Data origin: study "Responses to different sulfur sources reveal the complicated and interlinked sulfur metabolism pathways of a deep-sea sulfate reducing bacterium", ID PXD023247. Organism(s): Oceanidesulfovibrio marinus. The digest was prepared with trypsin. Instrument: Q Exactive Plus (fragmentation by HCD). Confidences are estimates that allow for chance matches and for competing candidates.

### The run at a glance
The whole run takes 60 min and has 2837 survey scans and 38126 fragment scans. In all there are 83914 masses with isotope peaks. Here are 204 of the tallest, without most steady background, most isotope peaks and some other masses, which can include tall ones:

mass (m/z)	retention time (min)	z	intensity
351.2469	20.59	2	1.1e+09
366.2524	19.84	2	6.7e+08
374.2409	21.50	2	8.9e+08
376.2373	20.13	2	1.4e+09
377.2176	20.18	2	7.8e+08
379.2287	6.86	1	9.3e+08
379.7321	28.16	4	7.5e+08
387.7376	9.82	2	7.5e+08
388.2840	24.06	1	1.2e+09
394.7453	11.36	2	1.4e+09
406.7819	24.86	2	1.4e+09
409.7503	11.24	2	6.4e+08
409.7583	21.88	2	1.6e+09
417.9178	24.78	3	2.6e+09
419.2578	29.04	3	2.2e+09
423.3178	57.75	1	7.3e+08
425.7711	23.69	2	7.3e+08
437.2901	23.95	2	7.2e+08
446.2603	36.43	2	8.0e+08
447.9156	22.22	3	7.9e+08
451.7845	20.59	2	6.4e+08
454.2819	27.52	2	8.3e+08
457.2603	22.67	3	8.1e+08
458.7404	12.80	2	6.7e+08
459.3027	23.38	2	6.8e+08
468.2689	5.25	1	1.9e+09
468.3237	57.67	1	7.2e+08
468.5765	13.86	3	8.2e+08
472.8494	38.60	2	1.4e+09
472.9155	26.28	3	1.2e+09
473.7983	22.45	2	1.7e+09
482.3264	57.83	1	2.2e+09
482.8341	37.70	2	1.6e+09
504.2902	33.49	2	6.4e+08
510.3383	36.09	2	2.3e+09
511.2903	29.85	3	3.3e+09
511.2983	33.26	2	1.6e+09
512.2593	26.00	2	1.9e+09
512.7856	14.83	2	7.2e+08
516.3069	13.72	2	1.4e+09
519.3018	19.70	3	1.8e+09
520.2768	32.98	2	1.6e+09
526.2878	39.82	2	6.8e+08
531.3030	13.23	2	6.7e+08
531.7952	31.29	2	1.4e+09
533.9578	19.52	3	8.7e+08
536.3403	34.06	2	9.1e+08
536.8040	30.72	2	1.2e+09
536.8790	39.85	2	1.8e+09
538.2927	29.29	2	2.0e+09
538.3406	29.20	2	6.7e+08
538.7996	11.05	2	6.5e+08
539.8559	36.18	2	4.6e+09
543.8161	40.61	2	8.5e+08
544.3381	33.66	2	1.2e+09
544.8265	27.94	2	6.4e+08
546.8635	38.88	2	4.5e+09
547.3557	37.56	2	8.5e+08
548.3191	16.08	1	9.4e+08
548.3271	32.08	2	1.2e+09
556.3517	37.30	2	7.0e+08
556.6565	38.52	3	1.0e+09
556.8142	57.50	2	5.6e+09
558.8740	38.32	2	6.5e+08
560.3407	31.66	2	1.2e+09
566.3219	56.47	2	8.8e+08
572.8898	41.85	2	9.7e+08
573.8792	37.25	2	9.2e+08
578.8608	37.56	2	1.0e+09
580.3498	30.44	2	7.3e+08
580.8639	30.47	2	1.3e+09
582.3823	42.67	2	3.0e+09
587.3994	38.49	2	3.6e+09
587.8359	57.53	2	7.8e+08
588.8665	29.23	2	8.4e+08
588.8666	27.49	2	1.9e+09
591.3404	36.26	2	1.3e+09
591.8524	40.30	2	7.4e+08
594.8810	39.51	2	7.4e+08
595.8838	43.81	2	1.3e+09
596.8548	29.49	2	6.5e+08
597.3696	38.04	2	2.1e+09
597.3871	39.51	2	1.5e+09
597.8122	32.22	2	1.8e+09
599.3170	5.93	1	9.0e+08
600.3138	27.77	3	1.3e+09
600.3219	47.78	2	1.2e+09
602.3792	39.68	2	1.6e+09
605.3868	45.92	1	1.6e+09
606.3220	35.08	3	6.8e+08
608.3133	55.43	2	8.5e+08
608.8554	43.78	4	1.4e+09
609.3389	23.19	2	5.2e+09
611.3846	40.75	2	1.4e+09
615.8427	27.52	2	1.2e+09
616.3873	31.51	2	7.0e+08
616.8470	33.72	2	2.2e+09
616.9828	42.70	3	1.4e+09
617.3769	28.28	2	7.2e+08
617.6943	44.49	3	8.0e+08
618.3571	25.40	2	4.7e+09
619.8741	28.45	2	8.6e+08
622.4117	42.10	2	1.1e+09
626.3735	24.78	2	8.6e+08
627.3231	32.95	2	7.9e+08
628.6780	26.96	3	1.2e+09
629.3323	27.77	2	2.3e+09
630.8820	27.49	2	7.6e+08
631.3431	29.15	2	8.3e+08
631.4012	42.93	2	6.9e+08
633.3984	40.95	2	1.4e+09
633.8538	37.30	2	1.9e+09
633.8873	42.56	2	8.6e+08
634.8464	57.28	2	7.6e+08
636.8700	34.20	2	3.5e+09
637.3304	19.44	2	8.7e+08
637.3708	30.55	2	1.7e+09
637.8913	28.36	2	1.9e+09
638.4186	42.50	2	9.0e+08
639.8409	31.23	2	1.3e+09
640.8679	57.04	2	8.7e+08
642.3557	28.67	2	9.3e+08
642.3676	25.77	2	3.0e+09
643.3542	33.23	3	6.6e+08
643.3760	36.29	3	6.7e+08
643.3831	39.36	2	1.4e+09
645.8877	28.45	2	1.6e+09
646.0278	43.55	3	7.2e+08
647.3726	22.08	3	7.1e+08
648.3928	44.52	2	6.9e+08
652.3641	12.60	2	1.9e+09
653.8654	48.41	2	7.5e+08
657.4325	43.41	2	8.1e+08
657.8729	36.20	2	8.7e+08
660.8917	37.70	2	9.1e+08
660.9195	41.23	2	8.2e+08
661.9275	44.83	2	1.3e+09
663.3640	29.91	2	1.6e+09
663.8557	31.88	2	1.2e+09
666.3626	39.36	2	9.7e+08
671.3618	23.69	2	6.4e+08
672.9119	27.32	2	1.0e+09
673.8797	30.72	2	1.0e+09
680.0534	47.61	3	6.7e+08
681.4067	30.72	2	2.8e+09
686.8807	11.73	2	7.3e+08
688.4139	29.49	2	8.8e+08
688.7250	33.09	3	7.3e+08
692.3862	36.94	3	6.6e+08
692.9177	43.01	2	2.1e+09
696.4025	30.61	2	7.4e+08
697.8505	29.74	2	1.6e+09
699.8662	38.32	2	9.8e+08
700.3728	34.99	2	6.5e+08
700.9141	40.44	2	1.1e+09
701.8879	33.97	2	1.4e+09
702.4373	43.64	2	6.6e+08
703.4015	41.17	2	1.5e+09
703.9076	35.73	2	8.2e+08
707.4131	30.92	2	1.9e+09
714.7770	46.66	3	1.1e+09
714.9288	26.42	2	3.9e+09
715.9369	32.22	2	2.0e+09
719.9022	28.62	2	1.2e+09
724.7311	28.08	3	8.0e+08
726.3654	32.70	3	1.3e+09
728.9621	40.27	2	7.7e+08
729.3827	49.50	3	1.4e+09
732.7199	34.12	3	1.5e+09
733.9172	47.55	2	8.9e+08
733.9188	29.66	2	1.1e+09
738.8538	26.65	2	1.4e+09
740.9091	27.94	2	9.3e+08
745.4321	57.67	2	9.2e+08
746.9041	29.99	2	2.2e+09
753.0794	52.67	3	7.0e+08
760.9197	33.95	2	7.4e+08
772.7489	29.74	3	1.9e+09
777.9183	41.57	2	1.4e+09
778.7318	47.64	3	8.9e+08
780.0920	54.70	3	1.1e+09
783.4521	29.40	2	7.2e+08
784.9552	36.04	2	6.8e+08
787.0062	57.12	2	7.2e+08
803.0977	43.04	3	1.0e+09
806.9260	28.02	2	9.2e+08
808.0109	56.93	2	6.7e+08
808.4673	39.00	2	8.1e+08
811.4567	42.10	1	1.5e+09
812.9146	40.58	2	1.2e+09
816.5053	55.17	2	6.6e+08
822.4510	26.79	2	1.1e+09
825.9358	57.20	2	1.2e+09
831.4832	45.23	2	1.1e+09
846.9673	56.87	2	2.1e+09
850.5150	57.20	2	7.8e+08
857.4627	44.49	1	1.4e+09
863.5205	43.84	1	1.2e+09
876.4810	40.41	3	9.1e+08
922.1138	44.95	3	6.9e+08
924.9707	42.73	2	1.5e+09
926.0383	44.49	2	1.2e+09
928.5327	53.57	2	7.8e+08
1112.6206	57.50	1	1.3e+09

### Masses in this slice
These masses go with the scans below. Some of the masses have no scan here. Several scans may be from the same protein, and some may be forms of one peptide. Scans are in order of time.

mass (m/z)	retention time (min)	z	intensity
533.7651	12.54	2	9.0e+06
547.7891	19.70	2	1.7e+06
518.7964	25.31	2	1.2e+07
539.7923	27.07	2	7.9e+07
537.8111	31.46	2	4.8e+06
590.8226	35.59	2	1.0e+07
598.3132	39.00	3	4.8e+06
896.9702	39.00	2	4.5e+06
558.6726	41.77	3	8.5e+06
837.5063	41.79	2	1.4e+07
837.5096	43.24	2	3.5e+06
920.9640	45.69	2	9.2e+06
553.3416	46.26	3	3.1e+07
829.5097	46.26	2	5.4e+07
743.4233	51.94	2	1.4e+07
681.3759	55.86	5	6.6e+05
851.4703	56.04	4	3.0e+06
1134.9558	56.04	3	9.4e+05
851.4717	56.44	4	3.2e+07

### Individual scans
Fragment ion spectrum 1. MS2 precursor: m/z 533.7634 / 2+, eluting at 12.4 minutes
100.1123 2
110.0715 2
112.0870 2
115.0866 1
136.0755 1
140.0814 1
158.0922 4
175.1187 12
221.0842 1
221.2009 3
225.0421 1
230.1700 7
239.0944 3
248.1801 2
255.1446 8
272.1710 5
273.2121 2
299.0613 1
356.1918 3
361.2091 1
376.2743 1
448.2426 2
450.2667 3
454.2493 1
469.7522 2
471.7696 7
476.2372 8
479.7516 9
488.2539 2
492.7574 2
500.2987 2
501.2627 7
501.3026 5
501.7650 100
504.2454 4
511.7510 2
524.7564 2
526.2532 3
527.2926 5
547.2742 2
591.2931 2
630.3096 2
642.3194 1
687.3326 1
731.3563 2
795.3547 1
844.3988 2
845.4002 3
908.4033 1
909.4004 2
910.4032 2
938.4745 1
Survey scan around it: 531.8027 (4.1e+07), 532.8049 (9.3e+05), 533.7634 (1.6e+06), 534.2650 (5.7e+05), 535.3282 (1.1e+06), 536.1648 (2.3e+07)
Rank 1: [TMT6plex]-MDAM[Oxidation]TPR
Certainty: 0.99
From: ATP-dependent protease ATPase subunit HslU (hslU, A0ABX6NC41)
Fragment ions:
- y1, 175.1187
- y2, 272.1710
- y5, 591.2931
- b1, 361.2091
- b2, 476.2372
- b3, 547.2742
- b5, 795.3547
- y1-NH3, 158.0922
- y2-NH3, 255.1446
- y3-NH3, 356.1918
- y5-CH4SO, 527.2926
- y6-CH4SO, 642.3194
- b4-CH4SO, 630.3096
- b5-CH4SO, 731.3563
- a2, 448.2426
- p-CH4SO²⁺, 501.7650
- p-H2O²⁺, 524.7564
- Imm-R-NH3, 112.0870
- cleaved tag, 230.1700

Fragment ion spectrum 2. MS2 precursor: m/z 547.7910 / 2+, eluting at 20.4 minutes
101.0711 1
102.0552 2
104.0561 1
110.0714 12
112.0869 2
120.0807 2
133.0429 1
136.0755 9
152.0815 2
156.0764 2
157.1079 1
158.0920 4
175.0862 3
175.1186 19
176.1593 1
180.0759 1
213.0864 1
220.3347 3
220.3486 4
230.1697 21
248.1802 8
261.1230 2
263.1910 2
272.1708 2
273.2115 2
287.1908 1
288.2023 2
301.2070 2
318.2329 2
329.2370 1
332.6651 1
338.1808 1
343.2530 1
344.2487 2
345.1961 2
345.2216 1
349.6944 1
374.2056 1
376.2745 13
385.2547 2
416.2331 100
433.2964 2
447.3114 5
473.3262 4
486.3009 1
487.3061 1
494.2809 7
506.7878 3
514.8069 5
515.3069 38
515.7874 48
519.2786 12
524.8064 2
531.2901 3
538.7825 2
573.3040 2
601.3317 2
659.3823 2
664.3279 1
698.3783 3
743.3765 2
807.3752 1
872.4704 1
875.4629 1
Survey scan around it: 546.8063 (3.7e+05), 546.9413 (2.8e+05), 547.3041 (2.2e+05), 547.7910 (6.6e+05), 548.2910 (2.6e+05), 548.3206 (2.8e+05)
Rank 1: [TMT6plex]-DVESM[Oxidation]IR
Certainty: 0.90
From: ATP-dependent protease ATPase subunit HslU (hslU, A0ABX6NC41)
Fragment ions:
- y1, 175.1186
- y2, 288.2023
- b1, 345.1961
- b3, 573.3040
- b5, 807.3752
- y1-H2O, 157.1079
- y1-NH3, 158.0920
- b5-CH4SO, 743.3765
- p-CH4SO²⁺, 515.7874
- p-H2O²⁺, 538.7825
- Imm-E, 102.0552
- Imm-R-NH3, 112.0869
- cleaved tag, 230.1697

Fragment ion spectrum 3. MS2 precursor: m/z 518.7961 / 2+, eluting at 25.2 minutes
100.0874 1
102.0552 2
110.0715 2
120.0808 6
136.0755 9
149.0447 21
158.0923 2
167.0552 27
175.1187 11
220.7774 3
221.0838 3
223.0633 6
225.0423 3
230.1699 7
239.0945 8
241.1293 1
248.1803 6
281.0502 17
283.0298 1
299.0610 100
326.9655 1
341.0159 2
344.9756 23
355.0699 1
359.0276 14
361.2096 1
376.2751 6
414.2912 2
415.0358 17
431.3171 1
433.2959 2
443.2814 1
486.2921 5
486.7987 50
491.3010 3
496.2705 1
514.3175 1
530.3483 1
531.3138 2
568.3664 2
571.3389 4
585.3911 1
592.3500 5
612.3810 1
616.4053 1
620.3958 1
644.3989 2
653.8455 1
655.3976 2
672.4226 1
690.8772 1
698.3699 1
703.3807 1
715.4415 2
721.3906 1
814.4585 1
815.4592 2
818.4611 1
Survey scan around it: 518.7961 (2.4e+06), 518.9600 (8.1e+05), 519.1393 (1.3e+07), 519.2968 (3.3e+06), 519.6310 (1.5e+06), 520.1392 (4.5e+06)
Rank 1: [TMT6plex]-MVAIAM[Oxidation]R
Certainty: 0.80
Alternative assignments: other (0.20)
From: ATP-dependent protease ATPase subunit HslU (hslU, A0ABX6NC41), if the peptide is right
Fragment ions:
- y1, 175.1187
- b1, 361.2096
- b3, 531.3138
- b4, 644.3989
- b5, 715.4415
- y1-NH3, 158.0923
- y6-CH4SO, 612.3810
- a4, 616.4053
- p-CH4SO²⁺, 486.7987
- cleaved tag, 230.1699

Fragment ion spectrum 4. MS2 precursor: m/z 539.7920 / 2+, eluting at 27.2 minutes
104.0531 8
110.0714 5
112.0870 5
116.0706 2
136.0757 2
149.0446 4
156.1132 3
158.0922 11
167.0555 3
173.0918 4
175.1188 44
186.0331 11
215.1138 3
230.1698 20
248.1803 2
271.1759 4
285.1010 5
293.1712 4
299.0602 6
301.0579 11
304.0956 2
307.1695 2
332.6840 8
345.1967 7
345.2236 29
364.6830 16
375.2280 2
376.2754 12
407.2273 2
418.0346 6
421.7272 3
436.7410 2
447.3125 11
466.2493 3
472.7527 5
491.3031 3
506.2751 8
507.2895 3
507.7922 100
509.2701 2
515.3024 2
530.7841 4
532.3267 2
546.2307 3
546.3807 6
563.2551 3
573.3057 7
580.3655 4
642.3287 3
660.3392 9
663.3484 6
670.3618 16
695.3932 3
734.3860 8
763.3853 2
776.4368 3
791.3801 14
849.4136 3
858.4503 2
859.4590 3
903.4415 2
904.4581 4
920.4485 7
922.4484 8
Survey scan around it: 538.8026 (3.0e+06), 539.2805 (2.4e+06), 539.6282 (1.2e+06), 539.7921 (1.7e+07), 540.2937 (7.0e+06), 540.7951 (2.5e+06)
Compared with scan 2, the neutral mass is about 16.00 Da lighter. Recurring here: that scan's b1, b3 and y1. Shifted by that mass: scan 2's b5 to 791.3801.
Rank 1: [TMT6plex]-DVESMIR
Certainty: 0.95
From: ATP-dependent protease ATPase subunit HslU (hslU, A0ABX6NC41)
Fragment ions:
- y1, 175.1188
- y4, 506.2751
- y6, 734.3860
- b1, 345.1967
- b3, 573.3057
- b4, 660.3392
- b5, 791.3801
- b6, 904.4581
- y1-NH3, 158.0922
- y2-NH3, 271.1759
- b4-H2O, 642.3287
- a5, 763.3853
- p-H2O²⁺, 530.7841
- Imm-M, 104.0531
- Imm-R-NH3, 112.0870
- cleaved tag, 230.1698

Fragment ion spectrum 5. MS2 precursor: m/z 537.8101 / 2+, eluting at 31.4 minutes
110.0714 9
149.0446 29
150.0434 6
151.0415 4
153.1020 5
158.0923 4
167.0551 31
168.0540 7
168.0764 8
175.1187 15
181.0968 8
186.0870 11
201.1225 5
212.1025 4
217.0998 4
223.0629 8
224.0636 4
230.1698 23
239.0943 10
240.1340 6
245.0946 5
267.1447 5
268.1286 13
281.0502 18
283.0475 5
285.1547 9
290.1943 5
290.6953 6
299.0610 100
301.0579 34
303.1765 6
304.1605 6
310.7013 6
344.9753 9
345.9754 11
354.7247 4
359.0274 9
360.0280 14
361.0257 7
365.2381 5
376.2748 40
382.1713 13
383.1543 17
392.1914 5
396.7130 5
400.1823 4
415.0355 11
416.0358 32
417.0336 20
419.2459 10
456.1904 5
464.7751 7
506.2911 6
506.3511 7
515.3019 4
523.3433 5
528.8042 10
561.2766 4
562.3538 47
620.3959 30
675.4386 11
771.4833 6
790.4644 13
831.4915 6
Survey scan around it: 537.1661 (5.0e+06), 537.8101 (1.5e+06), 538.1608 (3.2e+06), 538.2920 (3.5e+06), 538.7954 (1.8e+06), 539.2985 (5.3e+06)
Rank 1: QGVDIWK[TMT6plex]
Certainty: 0.99
From: DUF296 domain-containing protein (DQK91_12945, A0A6P1ZEI9)
Fragment ions:
- y1, 376.2748
- y2, 562.3538
- y3, 675.4386
- y4, 790.4644
- b2, 186.0870
- b3, 285.1547
- b4, 400.1823
- y6-H2O²⁺, 464.7751
- b2-H2O, 168.0764
- b3-H2O, 267.1447
- b3-NH3, 268.1286
- b4-H2O, 382.1713
- b4-NH3, 383.1543
- a2, 158.0923
- p-H2O²⁺, 528.8042
- cleaved tag, 230.1698

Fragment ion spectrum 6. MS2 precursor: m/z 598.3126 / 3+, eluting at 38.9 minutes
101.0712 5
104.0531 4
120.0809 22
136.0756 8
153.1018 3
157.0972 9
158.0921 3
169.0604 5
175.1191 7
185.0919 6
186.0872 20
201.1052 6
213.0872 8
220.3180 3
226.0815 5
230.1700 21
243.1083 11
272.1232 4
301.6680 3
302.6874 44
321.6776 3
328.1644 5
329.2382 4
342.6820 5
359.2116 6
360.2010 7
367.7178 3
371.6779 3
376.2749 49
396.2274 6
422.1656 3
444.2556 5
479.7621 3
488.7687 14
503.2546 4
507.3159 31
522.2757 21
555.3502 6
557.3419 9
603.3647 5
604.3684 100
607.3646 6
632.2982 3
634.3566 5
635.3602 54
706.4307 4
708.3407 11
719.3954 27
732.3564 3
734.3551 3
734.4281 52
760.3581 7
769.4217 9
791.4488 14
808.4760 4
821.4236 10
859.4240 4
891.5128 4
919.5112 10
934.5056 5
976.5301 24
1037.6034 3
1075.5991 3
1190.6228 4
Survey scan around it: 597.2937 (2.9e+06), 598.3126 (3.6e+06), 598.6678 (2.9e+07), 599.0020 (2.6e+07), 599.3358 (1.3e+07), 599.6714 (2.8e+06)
Rank 1: [TMT6plex]-DAYEILVQEEAQR
Certainty: 0.90
From: ATP-dependent protease ATPase subunit HslU (hslU, A0ABX6NC41)
Fragment ions:
- y1, 175.1191
- y4, 503.2546
- y5, 632.2982
- y6, 760.3581
- y7, 859.4240
- b4, 708.3407
- b5, 821.4236
- b6, 934.5056
- y1-NH3, 158.0921
- y6-H2O²⁺, 371.6779
- Imm-Q, 101.0712
- Imm-Y, 136.0756
- cleaved tag, 230.1700
Apparently also in the isolation window: [TMT6plex]-EYLVGQGVDPMK[TMT6plex], charge 3, m/z 598.67; its peaks: y1 376.2749, y2 507.3159, b2 522.2757, y3 604.3684, b3 635.3602, y4 719.3954, b4 734.4281, b5 791.4488, b6 919.5112, b7 976.5301, b8 1075.5991, b9 1190.6228

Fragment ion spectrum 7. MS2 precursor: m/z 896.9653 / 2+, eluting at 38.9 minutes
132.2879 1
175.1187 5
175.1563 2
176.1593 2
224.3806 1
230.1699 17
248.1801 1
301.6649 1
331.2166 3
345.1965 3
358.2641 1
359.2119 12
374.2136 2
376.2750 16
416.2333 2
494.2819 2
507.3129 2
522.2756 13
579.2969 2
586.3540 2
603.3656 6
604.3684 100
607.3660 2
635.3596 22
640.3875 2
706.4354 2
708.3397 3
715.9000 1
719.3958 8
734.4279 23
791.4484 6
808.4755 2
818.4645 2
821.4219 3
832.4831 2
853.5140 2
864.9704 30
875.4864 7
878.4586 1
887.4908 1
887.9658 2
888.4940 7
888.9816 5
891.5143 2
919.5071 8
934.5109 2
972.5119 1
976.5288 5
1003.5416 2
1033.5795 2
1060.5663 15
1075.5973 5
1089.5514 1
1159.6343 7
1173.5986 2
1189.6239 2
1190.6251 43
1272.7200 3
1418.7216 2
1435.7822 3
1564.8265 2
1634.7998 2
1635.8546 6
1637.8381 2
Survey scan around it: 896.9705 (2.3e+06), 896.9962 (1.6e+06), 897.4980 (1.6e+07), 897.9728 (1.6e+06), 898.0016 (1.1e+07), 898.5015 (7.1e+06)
Same neutral mass as scan 6, at another charge and at about the same time. The peaks in common include that scan's b4, b5, b6 and y1.
Rank 1: [TMT6plex]-DAYEILVQEEAQR
Certainty: 0.90
From: ATP-dependent protease ATPase subunit HslU (hslU, A0ABX6NC41)
Fragment ions:
- y1, 175.1187
- y3, 374.2136
- y8, 972.5119
- b1, 345.1965
- b2, 416.2333
- b3, 579.2969
- b4, 708.3397
- b5, 821.4219
- b6, 934.5109
- b7, 1033.5795
- p-H2O²⁺, 887.9658
- cleaved tag, 230.1699
Apparently also in the isolation window: [TMT6plex]-EYLVGQGVDPMK[TMT6plex], charge 2, m/z 897.50; its peaks: y1 376.2750, y2 507.3129, b2 522.2756, y3 604.3684, b3 635.3596, y4 719.3958, b4 734.4279, b5 791.4484, y5 818.4645, y6 875.4864, b6 919.5071, b7 976.5288, y7 1003.5416, y8 1060.5663, b8 1075.5973, y9 1159.6343, b9 1190.6251, y10 1272.7200, b11 1418.7216, y11 1435.7822

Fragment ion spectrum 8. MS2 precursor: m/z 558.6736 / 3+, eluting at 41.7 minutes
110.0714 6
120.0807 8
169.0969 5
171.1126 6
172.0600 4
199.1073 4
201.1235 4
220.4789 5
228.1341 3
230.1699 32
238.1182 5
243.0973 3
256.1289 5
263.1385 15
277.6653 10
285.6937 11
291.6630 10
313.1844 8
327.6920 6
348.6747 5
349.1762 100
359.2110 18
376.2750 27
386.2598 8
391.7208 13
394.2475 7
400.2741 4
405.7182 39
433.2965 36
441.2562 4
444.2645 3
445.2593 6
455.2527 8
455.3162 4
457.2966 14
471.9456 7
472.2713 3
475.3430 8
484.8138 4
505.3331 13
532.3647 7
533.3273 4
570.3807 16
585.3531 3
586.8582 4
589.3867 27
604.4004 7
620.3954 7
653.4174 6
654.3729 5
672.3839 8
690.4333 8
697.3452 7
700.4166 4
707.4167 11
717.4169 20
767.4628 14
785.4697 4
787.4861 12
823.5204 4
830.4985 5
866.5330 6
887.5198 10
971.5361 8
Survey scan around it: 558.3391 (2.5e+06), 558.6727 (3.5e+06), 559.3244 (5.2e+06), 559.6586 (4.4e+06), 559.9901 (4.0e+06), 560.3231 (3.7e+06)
Rank 1: [TMT6plex]-NIIM[Oxidation]IGPTGVGK[TMT6plex]
Certainty: 0.99
From: ATP-dependent protease ATPase subunit HslU (hslU, A0ABX6NC41)
Fragment ions:
- y1, 376.2750
- y2, 433.2965
- y3, 532.3647
- y4, 589.3867
- y5, 690.4333
- y6, 787.4861
- y6²⁺, 394.2475
- b2, 457.2966
- b3, 570.3807
- b4, 717.4169
- b5, 830.4985
- b6, 887.5198
- b4-CH4SO, 653.4174
- b6-CH4SO, 823.5204
- internal-GPT-H2O, 238.1182
- internal-GPT, 256.1289
- cleaved tag, 230.1699

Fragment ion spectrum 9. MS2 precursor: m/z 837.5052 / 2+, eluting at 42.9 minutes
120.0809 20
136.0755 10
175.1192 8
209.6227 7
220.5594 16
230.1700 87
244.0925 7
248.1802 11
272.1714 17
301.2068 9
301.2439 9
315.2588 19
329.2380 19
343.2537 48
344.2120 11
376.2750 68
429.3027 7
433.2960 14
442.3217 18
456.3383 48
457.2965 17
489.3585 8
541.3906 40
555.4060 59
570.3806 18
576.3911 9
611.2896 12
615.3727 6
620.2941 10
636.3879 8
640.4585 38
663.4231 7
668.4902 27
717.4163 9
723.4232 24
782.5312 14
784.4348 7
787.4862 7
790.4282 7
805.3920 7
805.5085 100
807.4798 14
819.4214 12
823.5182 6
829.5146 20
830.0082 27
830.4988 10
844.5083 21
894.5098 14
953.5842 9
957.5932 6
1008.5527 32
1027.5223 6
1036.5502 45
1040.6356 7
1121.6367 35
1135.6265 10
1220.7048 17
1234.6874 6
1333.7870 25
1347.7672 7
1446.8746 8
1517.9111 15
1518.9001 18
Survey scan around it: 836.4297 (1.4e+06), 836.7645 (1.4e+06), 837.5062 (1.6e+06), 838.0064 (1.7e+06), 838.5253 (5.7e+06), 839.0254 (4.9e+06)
Same neutral mass as scan 8, in a different charge state. The peaks in common include that scan's b2, b3, b4, b5, y1, y2 and y6.
Rank 1: [TMT6plex]-NIIM[Oxidation]IGPTGVGK[TMT6plex]
Certainty: 0.90
From: ATP-dependent protease ATPase subunit HslU (hslU, A0ABX6NC41)
Fragment ions:
- y1, 376.2750
- y2, 433.2960
- y6, 787.4862
- y7, 844.5083
- y8, 957.5932
- b1, 344.2120
- b2, 457.2965
- b3, 570.3806
- b4, 717.4163
- b5, 830.4988
- y9-CH4SO, 1040.6356
- b6-CH4SO, 823.5182
- a2, 429.3027
- p-CH4SO²⁺, 805.5085
- cleaved tag, 230.1700

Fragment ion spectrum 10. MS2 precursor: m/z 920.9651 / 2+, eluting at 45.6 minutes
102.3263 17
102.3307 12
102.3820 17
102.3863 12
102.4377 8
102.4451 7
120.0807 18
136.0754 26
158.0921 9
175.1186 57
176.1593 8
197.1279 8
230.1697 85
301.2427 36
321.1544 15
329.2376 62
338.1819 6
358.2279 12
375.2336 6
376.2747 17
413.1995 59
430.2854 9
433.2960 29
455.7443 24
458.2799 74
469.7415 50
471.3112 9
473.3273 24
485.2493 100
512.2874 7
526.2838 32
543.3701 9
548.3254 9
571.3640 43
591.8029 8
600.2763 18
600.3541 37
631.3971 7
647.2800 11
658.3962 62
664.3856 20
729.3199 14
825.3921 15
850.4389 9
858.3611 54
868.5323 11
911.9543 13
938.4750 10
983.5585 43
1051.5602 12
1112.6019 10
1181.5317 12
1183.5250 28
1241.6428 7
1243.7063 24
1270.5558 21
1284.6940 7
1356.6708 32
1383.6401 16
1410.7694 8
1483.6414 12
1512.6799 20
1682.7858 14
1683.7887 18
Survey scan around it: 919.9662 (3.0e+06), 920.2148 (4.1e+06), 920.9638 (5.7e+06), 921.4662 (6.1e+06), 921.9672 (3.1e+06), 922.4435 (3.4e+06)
Rank 1: [TMT6plex]-VELSPLDEEDFYR
Certainty: 0.99
From: ATP-dependent protease ATPase subunit HslU (hslU, A0ABX6NC41)
Fragment ions:
- y1, 175.1186
- y2, 338.1819
- y3, 485.2493
- y4, 600.2763
- y5, 729.3199
- y6, 858.3611
- y9, 1183.5250
- y10, 1270.5558
- y11, 1383.6401
- y12, 1512.6799
- b1, 329.2376
- b2, 458.2799
- b3, 571.3640
- b4, 658.3962
- b6, 868.5323
- b7, 983.5585
- b8, 1112.6019
- b9, 1241.6428
- b10, 1356.6708
- y1-NH3, 158.0921
- y2-NH3, 321.1544
- a1, 301.2427
- a2, 430.2854
- a3, 543.3701
- p-H2O²⁺, 911.9543
- internal-SPLD, 413.1995
- Imm-F, 120.0807
- Imm-Y, 136.0754
- cleaved tag, 230.1697

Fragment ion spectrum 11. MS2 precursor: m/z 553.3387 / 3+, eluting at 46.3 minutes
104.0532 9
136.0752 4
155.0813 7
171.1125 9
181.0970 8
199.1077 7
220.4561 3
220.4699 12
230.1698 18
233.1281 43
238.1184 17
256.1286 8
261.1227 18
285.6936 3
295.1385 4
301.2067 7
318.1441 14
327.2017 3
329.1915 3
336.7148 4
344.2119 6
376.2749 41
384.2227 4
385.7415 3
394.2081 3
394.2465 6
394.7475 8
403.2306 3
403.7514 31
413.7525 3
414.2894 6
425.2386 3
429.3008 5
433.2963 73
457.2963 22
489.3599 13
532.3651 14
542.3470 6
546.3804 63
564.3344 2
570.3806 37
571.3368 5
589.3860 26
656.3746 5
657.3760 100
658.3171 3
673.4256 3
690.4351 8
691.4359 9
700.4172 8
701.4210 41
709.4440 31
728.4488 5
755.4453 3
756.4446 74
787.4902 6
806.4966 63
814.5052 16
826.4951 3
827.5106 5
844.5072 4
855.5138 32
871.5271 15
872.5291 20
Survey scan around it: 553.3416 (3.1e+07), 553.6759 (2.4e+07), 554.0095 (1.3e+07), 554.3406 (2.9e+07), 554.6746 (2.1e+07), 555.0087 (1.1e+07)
Compared with scan 9, this peptide measures about 16.00 Da lighter. Recurring here: scan 9's b1, b2, b3, y1, y2, y6 and y7. Moved by the same mass: scan 9's b4 to 701.4210, b5 to 814.5052.
Rank 1: [TMT6plex]-NIIMIGPTGVGK[TMT6plex]
Certainty: 0.90
From: ATP-dependent protease ATPase subunit HslU (hslU, A0ABX6NC41)
Fragment ions:
- y1, 376.2749
- y2, 433.2963
- y3, 532.3651
- y4, 589.3860
- y5, 690.4351
- y6, 787.4902
- y6²⁺, 394.2465
- y7, 844.5072
- b1, 344.2119
- b2, 457.2963
- b3, 570.3806
- b4, 701.4210
- b5, 814.5052
- b6, 871.5271
- y5-H2O²⁺, 336.7148
- y7-H2O, 826.4951
- y7-H2O²⁺, 413.7525
- a2, 429.3008
- a4, 673.4256
- internal-GPT-H2O, 238.1184
- internal-GPT, 256.1286
- Imm-M, 104.0532
- cleaved tag, 230.1698

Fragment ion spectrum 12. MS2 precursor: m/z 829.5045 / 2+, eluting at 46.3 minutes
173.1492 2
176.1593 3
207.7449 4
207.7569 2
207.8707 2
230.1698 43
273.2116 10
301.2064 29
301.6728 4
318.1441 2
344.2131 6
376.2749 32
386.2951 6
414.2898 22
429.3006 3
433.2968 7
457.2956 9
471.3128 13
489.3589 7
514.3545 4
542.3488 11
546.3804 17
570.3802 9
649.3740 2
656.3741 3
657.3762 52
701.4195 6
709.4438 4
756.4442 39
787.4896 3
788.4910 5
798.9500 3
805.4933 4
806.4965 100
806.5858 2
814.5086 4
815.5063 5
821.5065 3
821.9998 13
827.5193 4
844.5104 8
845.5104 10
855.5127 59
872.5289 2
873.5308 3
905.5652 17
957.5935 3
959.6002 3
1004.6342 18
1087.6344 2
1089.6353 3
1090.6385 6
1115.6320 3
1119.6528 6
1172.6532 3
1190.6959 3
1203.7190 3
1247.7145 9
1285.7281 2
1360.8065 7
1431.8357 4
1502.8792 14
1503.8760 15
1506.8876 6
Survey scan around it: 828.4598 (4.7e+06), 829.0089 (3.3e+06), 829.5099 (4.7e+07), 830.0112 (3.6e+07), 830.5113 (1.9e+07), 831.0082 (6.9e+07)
The same neutral mass as scan 11, in a different charge state and at about the same time. Shared peaks include scan 11's b2, b3, b4, b5, y1, y2, y6 and y7.
Rank 1: [TMT6plex]-NIIMIGPTGVGK[TMT6plex]
Certainty: 0.90
From: ATP-dependent protease ATPase subunit HslU (hslU, A0ABX6NC41)
Fragment ions:
- y1, 376.2749
- y2, 433.2968
- y6, 787.4896
- y7, 844.5104
- y8, 957.5935
- b1, 344.2131
- b2, 457.2956
- b3, 570.3802
- b4, 701.4195
- b5, 814.5086
- y3-H2O, 514.3545
- a2, 429.3006
- cleaved tag, 230.1698

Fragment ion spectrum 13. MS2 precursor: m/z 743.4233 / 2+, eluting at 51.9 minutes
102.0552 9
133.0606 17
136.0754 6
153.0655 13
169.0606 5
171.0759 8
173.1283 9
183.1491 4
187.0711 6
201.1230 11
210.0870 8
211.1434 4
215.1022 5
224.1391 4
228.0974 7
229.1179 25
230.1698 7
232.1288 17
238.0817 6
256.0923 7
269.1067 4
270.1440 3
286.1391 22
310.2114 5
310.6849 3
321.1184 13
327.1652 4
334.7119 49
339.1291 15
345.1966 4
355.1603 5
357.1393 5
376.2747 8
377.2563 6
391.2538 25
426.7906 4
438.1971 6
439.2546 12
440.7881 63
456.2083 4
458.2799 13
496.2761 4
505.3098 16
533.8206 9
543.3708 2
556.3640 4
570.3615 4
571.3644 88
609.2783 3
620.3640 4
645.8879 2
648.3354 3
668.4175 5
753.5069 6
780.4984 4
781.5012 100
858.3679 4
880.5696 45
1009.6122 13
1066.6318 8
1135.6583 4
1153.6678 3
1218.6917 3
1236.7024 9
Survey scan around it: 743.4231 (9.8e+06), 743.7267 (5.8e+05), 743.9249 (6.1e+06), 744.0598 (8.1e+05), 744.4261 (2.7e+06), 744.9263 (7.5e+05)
Rank 1: [TMT6plex]-DLLPIVEGSTVN
Certainty: 0.99
From: ATP-dependent protease ATPase subunit HslU (hslU, A0ABX6NC41)
Fragment ions:
- y1, 133.0606
- y2, 232.1288
- b1, 345.1966
- b2, 458.2799
- b3, 571.3644
- b4, 668.4175
- b5, 781.5012
- b6, 880.5696
- b7, 1009.6122
- b8, 1066.6318
- b9, 1153.6678
- y2-NH3, 215.1022
- b9-H2O, 1135.6583
- b10-H2O, 1236.7024
- a3, 543.3708
- a5, 753.5069
- internal-EG-H2O, 169.0606
- internal-TV-CO, 173.1283
- internal-LP-CO, 183.1491
- internal-EG, 187.0711
- internal-TV, 201.1230
- internal-LP, 211.1434
- internal-VE, 229.1179
- internal-VEG, 286.1391
- internal-PIV, 310.2114
- internal-PIVE, 439.2546
- internal-PIVEG, 496.2761
- Imm-E, 102.0552
- cleaved tag, 230.1698

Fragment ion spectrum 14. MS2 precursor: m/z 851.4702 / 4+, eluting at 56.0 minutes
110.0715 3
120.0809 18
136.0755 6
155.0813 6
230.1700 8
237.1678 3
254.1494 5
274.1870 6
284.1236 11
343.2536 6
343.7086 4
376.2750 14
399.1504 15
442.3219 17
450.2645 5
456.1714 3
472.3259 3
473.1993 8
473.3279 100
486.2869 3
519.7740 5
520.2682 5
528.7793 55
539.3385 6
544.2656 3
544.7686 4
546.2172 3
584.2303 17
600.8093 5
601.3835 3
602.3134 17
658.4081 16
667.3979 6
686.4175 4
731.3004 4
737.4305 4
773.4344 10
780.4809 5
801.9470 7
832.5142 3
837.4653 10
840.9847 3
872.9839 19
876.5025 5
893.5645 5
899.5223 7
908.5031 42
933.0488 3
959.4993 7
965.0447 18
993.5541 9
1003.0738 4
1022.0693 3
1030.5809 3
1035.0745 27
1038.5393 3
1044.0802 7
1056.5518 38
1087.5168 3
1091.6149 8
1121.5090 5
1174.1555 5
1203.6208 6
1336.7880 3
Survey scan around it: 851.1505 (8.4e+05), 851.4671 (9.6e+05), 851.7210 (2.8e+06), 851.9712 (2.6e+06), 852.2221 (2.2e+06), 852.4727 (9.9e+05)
Rank 1: [TMT6plex]-IVPM[Oxidation]VNPIGAVHEAAAIGTIFPGEDGQPK[TMT6plex]
Certainty: 0.99
From: DUF296 domain-containing protein (DQK91_12945, A0A6P1ZEI9)
Fragment ions:
- y1, 376.2750
- y2, 473.3279
- y2²⁺, 237.1678
- y3, 601.3835
- y4, 658.4081
- y5, 773.4344
- y7, 959.4993
- y8, 1056.5518
- y8²⁺, 528.7793
- y9, 1203.6208
- y9²⁺, 602.3134
- b1, 343.2536
- b2, 442.3219
- b4, 686.4175
- b6, 899.5223
- b11, 1336.7880
- b12²⁺, 737.4305
- b13²⁺, 801.9470
- b14²⁺, 837.4653
- b15²⁺, 872.9839
- b16²⁺, 908.5031
- b17²⁺, 965.0447
- b18²⁺, 993.5541
- b19²⁺, 1044.0802
- b21²⁺, 1174.1555
- y8-H2O, 1038.5393
- y8-H2O²⁺, 519.7740
- y8-NH3²⁺, 520.2682
- b19-H2O²⁺, 1035.0745
- b20-H2O²⁺, 1091.6149
- internal-PG, 155.0813
- internal-PGE, 284.1236
- internal-PGED, 399.1504
- internal-PGEDG, 456.1714
- internal-PGEDGQ, 584.2303
- Imm-H, 110.0715
- Imm-F, 120.0809
- cleaved tag, 230.1700

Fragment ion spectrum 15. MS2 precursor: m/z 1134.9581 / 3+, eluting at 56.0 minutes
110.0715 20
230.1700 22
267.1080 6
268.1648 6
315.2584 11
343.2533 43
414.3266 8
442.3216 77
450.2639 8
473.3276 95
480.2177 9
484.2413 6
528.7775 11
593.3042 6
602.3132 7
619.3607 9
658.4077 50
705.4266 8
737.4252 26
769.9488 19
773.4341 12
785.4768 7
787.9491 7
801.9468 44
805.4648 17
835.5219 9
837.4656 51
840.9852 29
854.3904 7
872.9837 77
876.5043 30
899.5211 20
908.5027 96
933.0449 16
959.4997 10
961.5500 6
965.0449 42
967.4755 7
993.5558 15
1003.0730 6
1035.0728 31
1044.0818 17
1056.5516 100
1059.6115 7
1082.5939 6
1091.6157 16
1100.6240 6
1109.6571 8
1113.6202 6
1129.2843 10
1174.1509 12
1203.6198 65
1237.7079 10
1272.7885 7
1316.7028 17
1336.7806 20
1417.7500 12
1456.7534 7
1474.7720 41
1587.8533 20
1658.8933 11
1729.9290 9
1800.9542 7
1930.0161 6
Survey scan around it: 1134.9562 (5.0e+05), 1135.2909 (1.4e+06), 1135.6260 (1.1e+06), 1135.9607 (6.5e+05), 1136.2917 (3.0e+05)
Same neutral mass as scan 14, at another charge and at about the same time. Recurring here: scan 14's y2, y4, y5, y7, y8, y8²⁺, y9 and y9²⁺.
Rank 1: [TMT6plex]-IVPM[Oxidation]VNPIGAVHEAAAIGTIFPGEDGQPK[TMT6plex]
Certainty: 0.99
From: DUF296 domain-containing protein (DQK91_12945, A0A6P1ZEI9)
Fragment ions:
- y2, 473.3276
- y4, 658.4077
- y5, 773.4341
- y7, 959.4997
- y8, 1056.5516
- y8²⁺, 528.7775
- y9, 1203.6198
- y9²⁺, 602.3132
- y10, 1316.7028
- y11, 1417.7500
- y12, 1474.7720
- y13, 1587.8533
- y14, 1658.8933
- y15, 1729.9290
- y16, 1800.9542
- y17, 1930.0161
- b1, 343.2533
- b2, 442.3216
- b5, 785.4768
- b6, 899.5211
- b8, 1109.6571
- b10, 1237.7079
- b11, 1336.7806
- b12²⁺, 737.4252
- b13²⁺, 801.9468
- b14²⁺, 837.4656
- b15²⁺, 872.9837
- b16²⁺, 908.5027
- b17²⁺, 965.0449
- b18²⁺, 993.5558
- b19²⁺, 1044.0818
- b20²⁺, 1100.6240
- b21²⁺, 1174.1509
- y9-H2O²⁺, 593.3042
- y12-H2O, 1456.7534
- b6-CH4SO, 835.5219
- b11-CH4SO, 1272.7885
- b19-H2O²⁺, 1035.0728
- b20-H2O²⁺, 1091.6157
- a1, 315.2584
- a2, 414.3266
- p-CH4SO³⁺, 1113.6202
- p-NH3³⁺, 1129.2843
- internal-HE, 267.1080
- internal-PIG, 268.1648
- Imm-H, 110.0715
- cleaved tag, 230.1700

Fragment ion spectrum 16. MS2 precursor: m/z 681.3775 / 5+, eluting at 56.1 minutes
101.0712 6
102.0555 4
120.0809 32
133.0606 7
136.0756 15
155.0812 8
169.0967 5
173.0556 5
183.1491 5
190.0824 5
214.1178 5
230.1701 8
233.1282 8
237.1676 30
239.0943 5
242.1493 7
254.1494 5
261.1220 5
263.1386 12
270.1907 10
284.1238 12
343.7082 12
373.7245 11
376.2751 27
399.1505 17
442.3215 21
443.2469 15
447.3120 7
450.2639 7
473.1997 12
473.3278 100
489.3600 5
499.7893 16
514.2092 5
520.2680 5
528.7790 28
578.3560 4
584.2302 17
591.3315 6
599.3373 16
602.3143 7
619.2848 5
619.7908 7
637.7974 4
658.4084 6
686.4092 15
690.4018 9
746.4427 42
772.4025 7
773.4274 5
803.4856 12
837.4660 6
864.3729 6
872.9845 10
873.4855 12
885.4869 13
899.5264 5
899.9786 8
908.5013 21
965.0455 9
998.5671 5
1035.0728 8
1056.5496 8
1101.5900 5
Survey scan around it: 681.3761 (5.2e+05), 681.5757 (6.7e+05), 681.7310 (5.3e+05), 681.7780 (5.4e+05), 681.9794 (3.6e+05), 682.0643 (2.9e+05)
Same neutral mass as scan 14, at another charge and at about the same time. Recurring here: scan 14's y1, y2, y2²⁺, y4, y5, y8, y8²⁺ and y9²⁺.
Rank 1: [TMT6plex]-IVPM[Oxidation]VNPIGAVHEAAAIGTIFPGEDGQPK[TMT6plex]
Certainty: 0.90
From: DUF296 domain-containing protein (DQK91_12945, A0A6P1ZEI9)
Fragment ions:
- y1, 376.2751
- y2, 473.3278
- y2²⁺, 237.1676
- y4, 658.4084
- y5, 773.4274
- y8, 1056.5496
- y8²⁺, 528.7790
- y9²⁺, 602.3143
- b2, 442.3215
- b4, 686.4092
- b6, 899.5264
- b14²⁺, 837.4660
- b15²⁺, 872.9845
- b16²⁺, 908.5013
- b17²⁺, 965.0455
- y8-NH3²⁺, 520.2680
- b19-H2O²⁺, 1035.0728
- internal-PG, 155.0812
- internal-DG, 173.0556
- internal-VN, 214.1178
- internal-IGA, 242.1493
- internal-PGE, 284.1238
- internal-PGED, 399.1505
- internal-PGEDGQ, 584.2302
- Imm-Q, 101.0712
- Imm-E, 102.0555
- Imm-F, 120.0809
- cleaved tag, 230.1701
- b15²⁺ M+1, 873.4855

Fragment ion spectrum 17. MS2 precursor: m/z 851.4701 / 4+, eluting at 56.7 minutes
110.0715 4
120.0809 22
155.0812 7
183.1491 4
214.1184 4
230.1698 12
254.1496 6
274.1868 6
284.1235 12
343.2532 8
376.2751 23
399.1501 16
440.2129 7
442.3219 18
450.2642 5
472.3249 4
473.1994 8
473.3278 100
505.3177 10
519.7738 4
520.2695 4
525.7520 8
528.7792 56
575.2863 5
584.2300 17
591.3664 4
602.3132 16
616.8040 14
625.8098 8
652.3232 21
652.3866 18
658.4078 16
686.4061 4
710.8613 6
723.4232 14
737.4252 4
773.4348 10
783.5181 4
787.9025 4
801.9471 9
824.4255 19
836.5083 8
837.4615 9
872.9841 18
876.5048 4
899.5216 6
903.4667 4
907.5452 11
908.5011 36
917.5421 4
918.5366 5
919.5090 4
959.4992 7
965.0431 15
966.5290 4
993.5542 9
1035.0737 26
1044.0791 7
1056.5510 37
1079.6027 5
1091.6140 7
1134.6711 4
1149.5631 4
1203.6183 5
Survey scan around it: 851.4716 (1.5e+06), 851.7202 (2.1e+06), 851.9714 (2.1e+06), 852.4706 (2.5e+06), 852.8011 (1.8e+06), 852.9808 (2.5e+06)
Same neutral mass as scan 16, in a different charge state. The peaks in common include scan 16's b17²⁺, y1, y2, y4, y5, y8, y8²⁺ and y9²⁺.
Rank 1: [TMT6plex]-IVPM[Oxidation]VNPIGAVHEAAAIGTIFPGEDGQPK[TMT6plex]
Certainty: 0.99
From: DUF296 domain-containing protein (DQK91_12945, A0A6P1ZEI9)
Fragment ions:
- y1, 376.2751
- y2, 473.3278
- y4, 658.4078
- y5, 773.4348
- y7, 959.4992
- y8, 1056.5510
- y8²⁺, 528.7792
- y9, 1203.6183
- y9²⁺, 602.3132
- b1, 343.2532
- b2, 442.3219
- b4, 686.4061
- b6, 899.5216
- b12²⁺, 737.4252
- b13²⁺, 801.9471
- b14²⁺, 837.4615
- b15²⁺, 872.9841
- b16²⁺, 908.5011
- b17²⁺, 965.0431
- b18²⁺, 993.5542
- b19²⁺, 1044.0791
- y8-H2O²⁺, 519.7738
- y8-NH3²⁺, 520.2695
- b19-H2O²⁺, 1035.0737
- b20-H2O²⁺, 1091.6140
- internal-PG, 155.0812
- internal-VN, 214.1184
- internal-PGE, 284.1235
- internal-PGED, 399.1501
- internal-PGEDGQ, 584.2300
- Imm-H, 110.0715
- Imm-F, 120.0809
- cleaved tag, 230.1698
Apparently also in the isolation window: [TMT6plex]-LASEASDM[Oxidation]VTAVNIALAFEK[TMT6plex], charge 3, m/z 852.14; its peaks: y2 505.3177, y3 652.3866, y4 723.4232, y5 836.5083, b7 903.4667, y6 907.5452, y8 1134.6711, b9 1149.5631

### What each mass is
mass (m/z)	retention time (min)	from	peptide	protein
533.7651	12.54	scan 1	[TMT6plex]-MDAM[Oxidation]TPR	hslU
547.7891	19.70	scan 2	[TMT6plex]-DVESM[Oxidation]IR	hslU
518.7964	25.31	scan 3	[TMT6plex]-MVAIAM[Oxidation]R (uncertain)	hslU, if the peptide is right
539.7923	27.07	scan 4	[TMT6plex]-DVESMIR	hslU
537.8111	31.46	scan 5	QGVDIWK[TMT6plex]	DUF296 domain-containing protein (A0A6P1ZEI9)
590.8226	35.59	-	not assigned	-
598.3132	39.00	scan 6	[TMT6plex]-DAYEILVQEEAQR	hslU
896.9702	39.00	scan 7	[TMT6plex]-DAYEILVQEEAQR	hslU
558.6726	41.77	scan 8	[TMT6plex]-NIIM[Oxidation]IGPTGVGK[TMT6plex]	hslU
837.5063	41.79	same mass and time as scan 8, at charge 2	[TMT6plex]-NIIM[Oxidation]IGPTGVGK[TMT6plex]	hslU
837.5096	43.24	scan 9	[TMT6plex]-NIIM[Oxidation]IGPTGVGK[TMT6plex]	hslU
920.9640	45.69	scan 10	[TMT6plex]-VELSPLDEEDFYR	hslU
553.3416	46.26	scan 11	[TMT6plex]-NIIMIGPTGVGK[TMT6plex]	hslU
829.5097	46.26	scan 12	[TMT6plex]-NIIMIGPTGVGK[TMT6plex]	hslU
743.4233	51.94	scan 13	[TMT6plex]-DLLPIVEGSTVN	hslU
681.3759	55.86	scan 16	[TMT6plex]-IVPM[Oxidation]VNPIGAVHEAAAIGTIFPGEDGQPK[TMT6plex]	DUF296 domain-containing protein (A0A6P1ZEI9)
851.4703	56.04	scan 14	[TMT6plex]-IVPM[Oxidation]VNPIGAVHEAAAIGTIFPGEDGQPK[TMT6plex]	DUF296 domain-containing protein (A0A6P1ZEI9)
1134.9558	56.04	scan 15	[TMT6plex]-IVPM[Oxidation]VNPIGAVHEAAAIGTIFPGEDGQPK[TMT6plex]	DUF296 domain-containing protein (A0A6P1ZEI9)
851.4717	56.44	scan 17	[TMT6plex]-IVPM[Oxidation]VNPIGAVHEAAAIGTIFPGEDGQPK[TMT6plex]	DUF296 domain-containing protein (A0A6P1ZEI9)

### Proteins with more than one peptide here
- Scans 1, 2, 4, 6, 7, 8, 9, 10, 11, 12 and 13: 6 peptides of ATP-dependent protease ATPase subunit HslU (hslU, A0ABX6NC41). These scans cover residues 3-9, 54-65, 97-103, 255-267, 316-327 and 366-378 of its 479 residues. Scan 3 may belong here too.
- Scans 5, 14, 15, 16 and 17: 2 peptides of DUF296 domain-containing protein (DQK91_12945, A0A6P1ZEI9). These scans cover residues 63-91 and 111-117 of its 152 residues.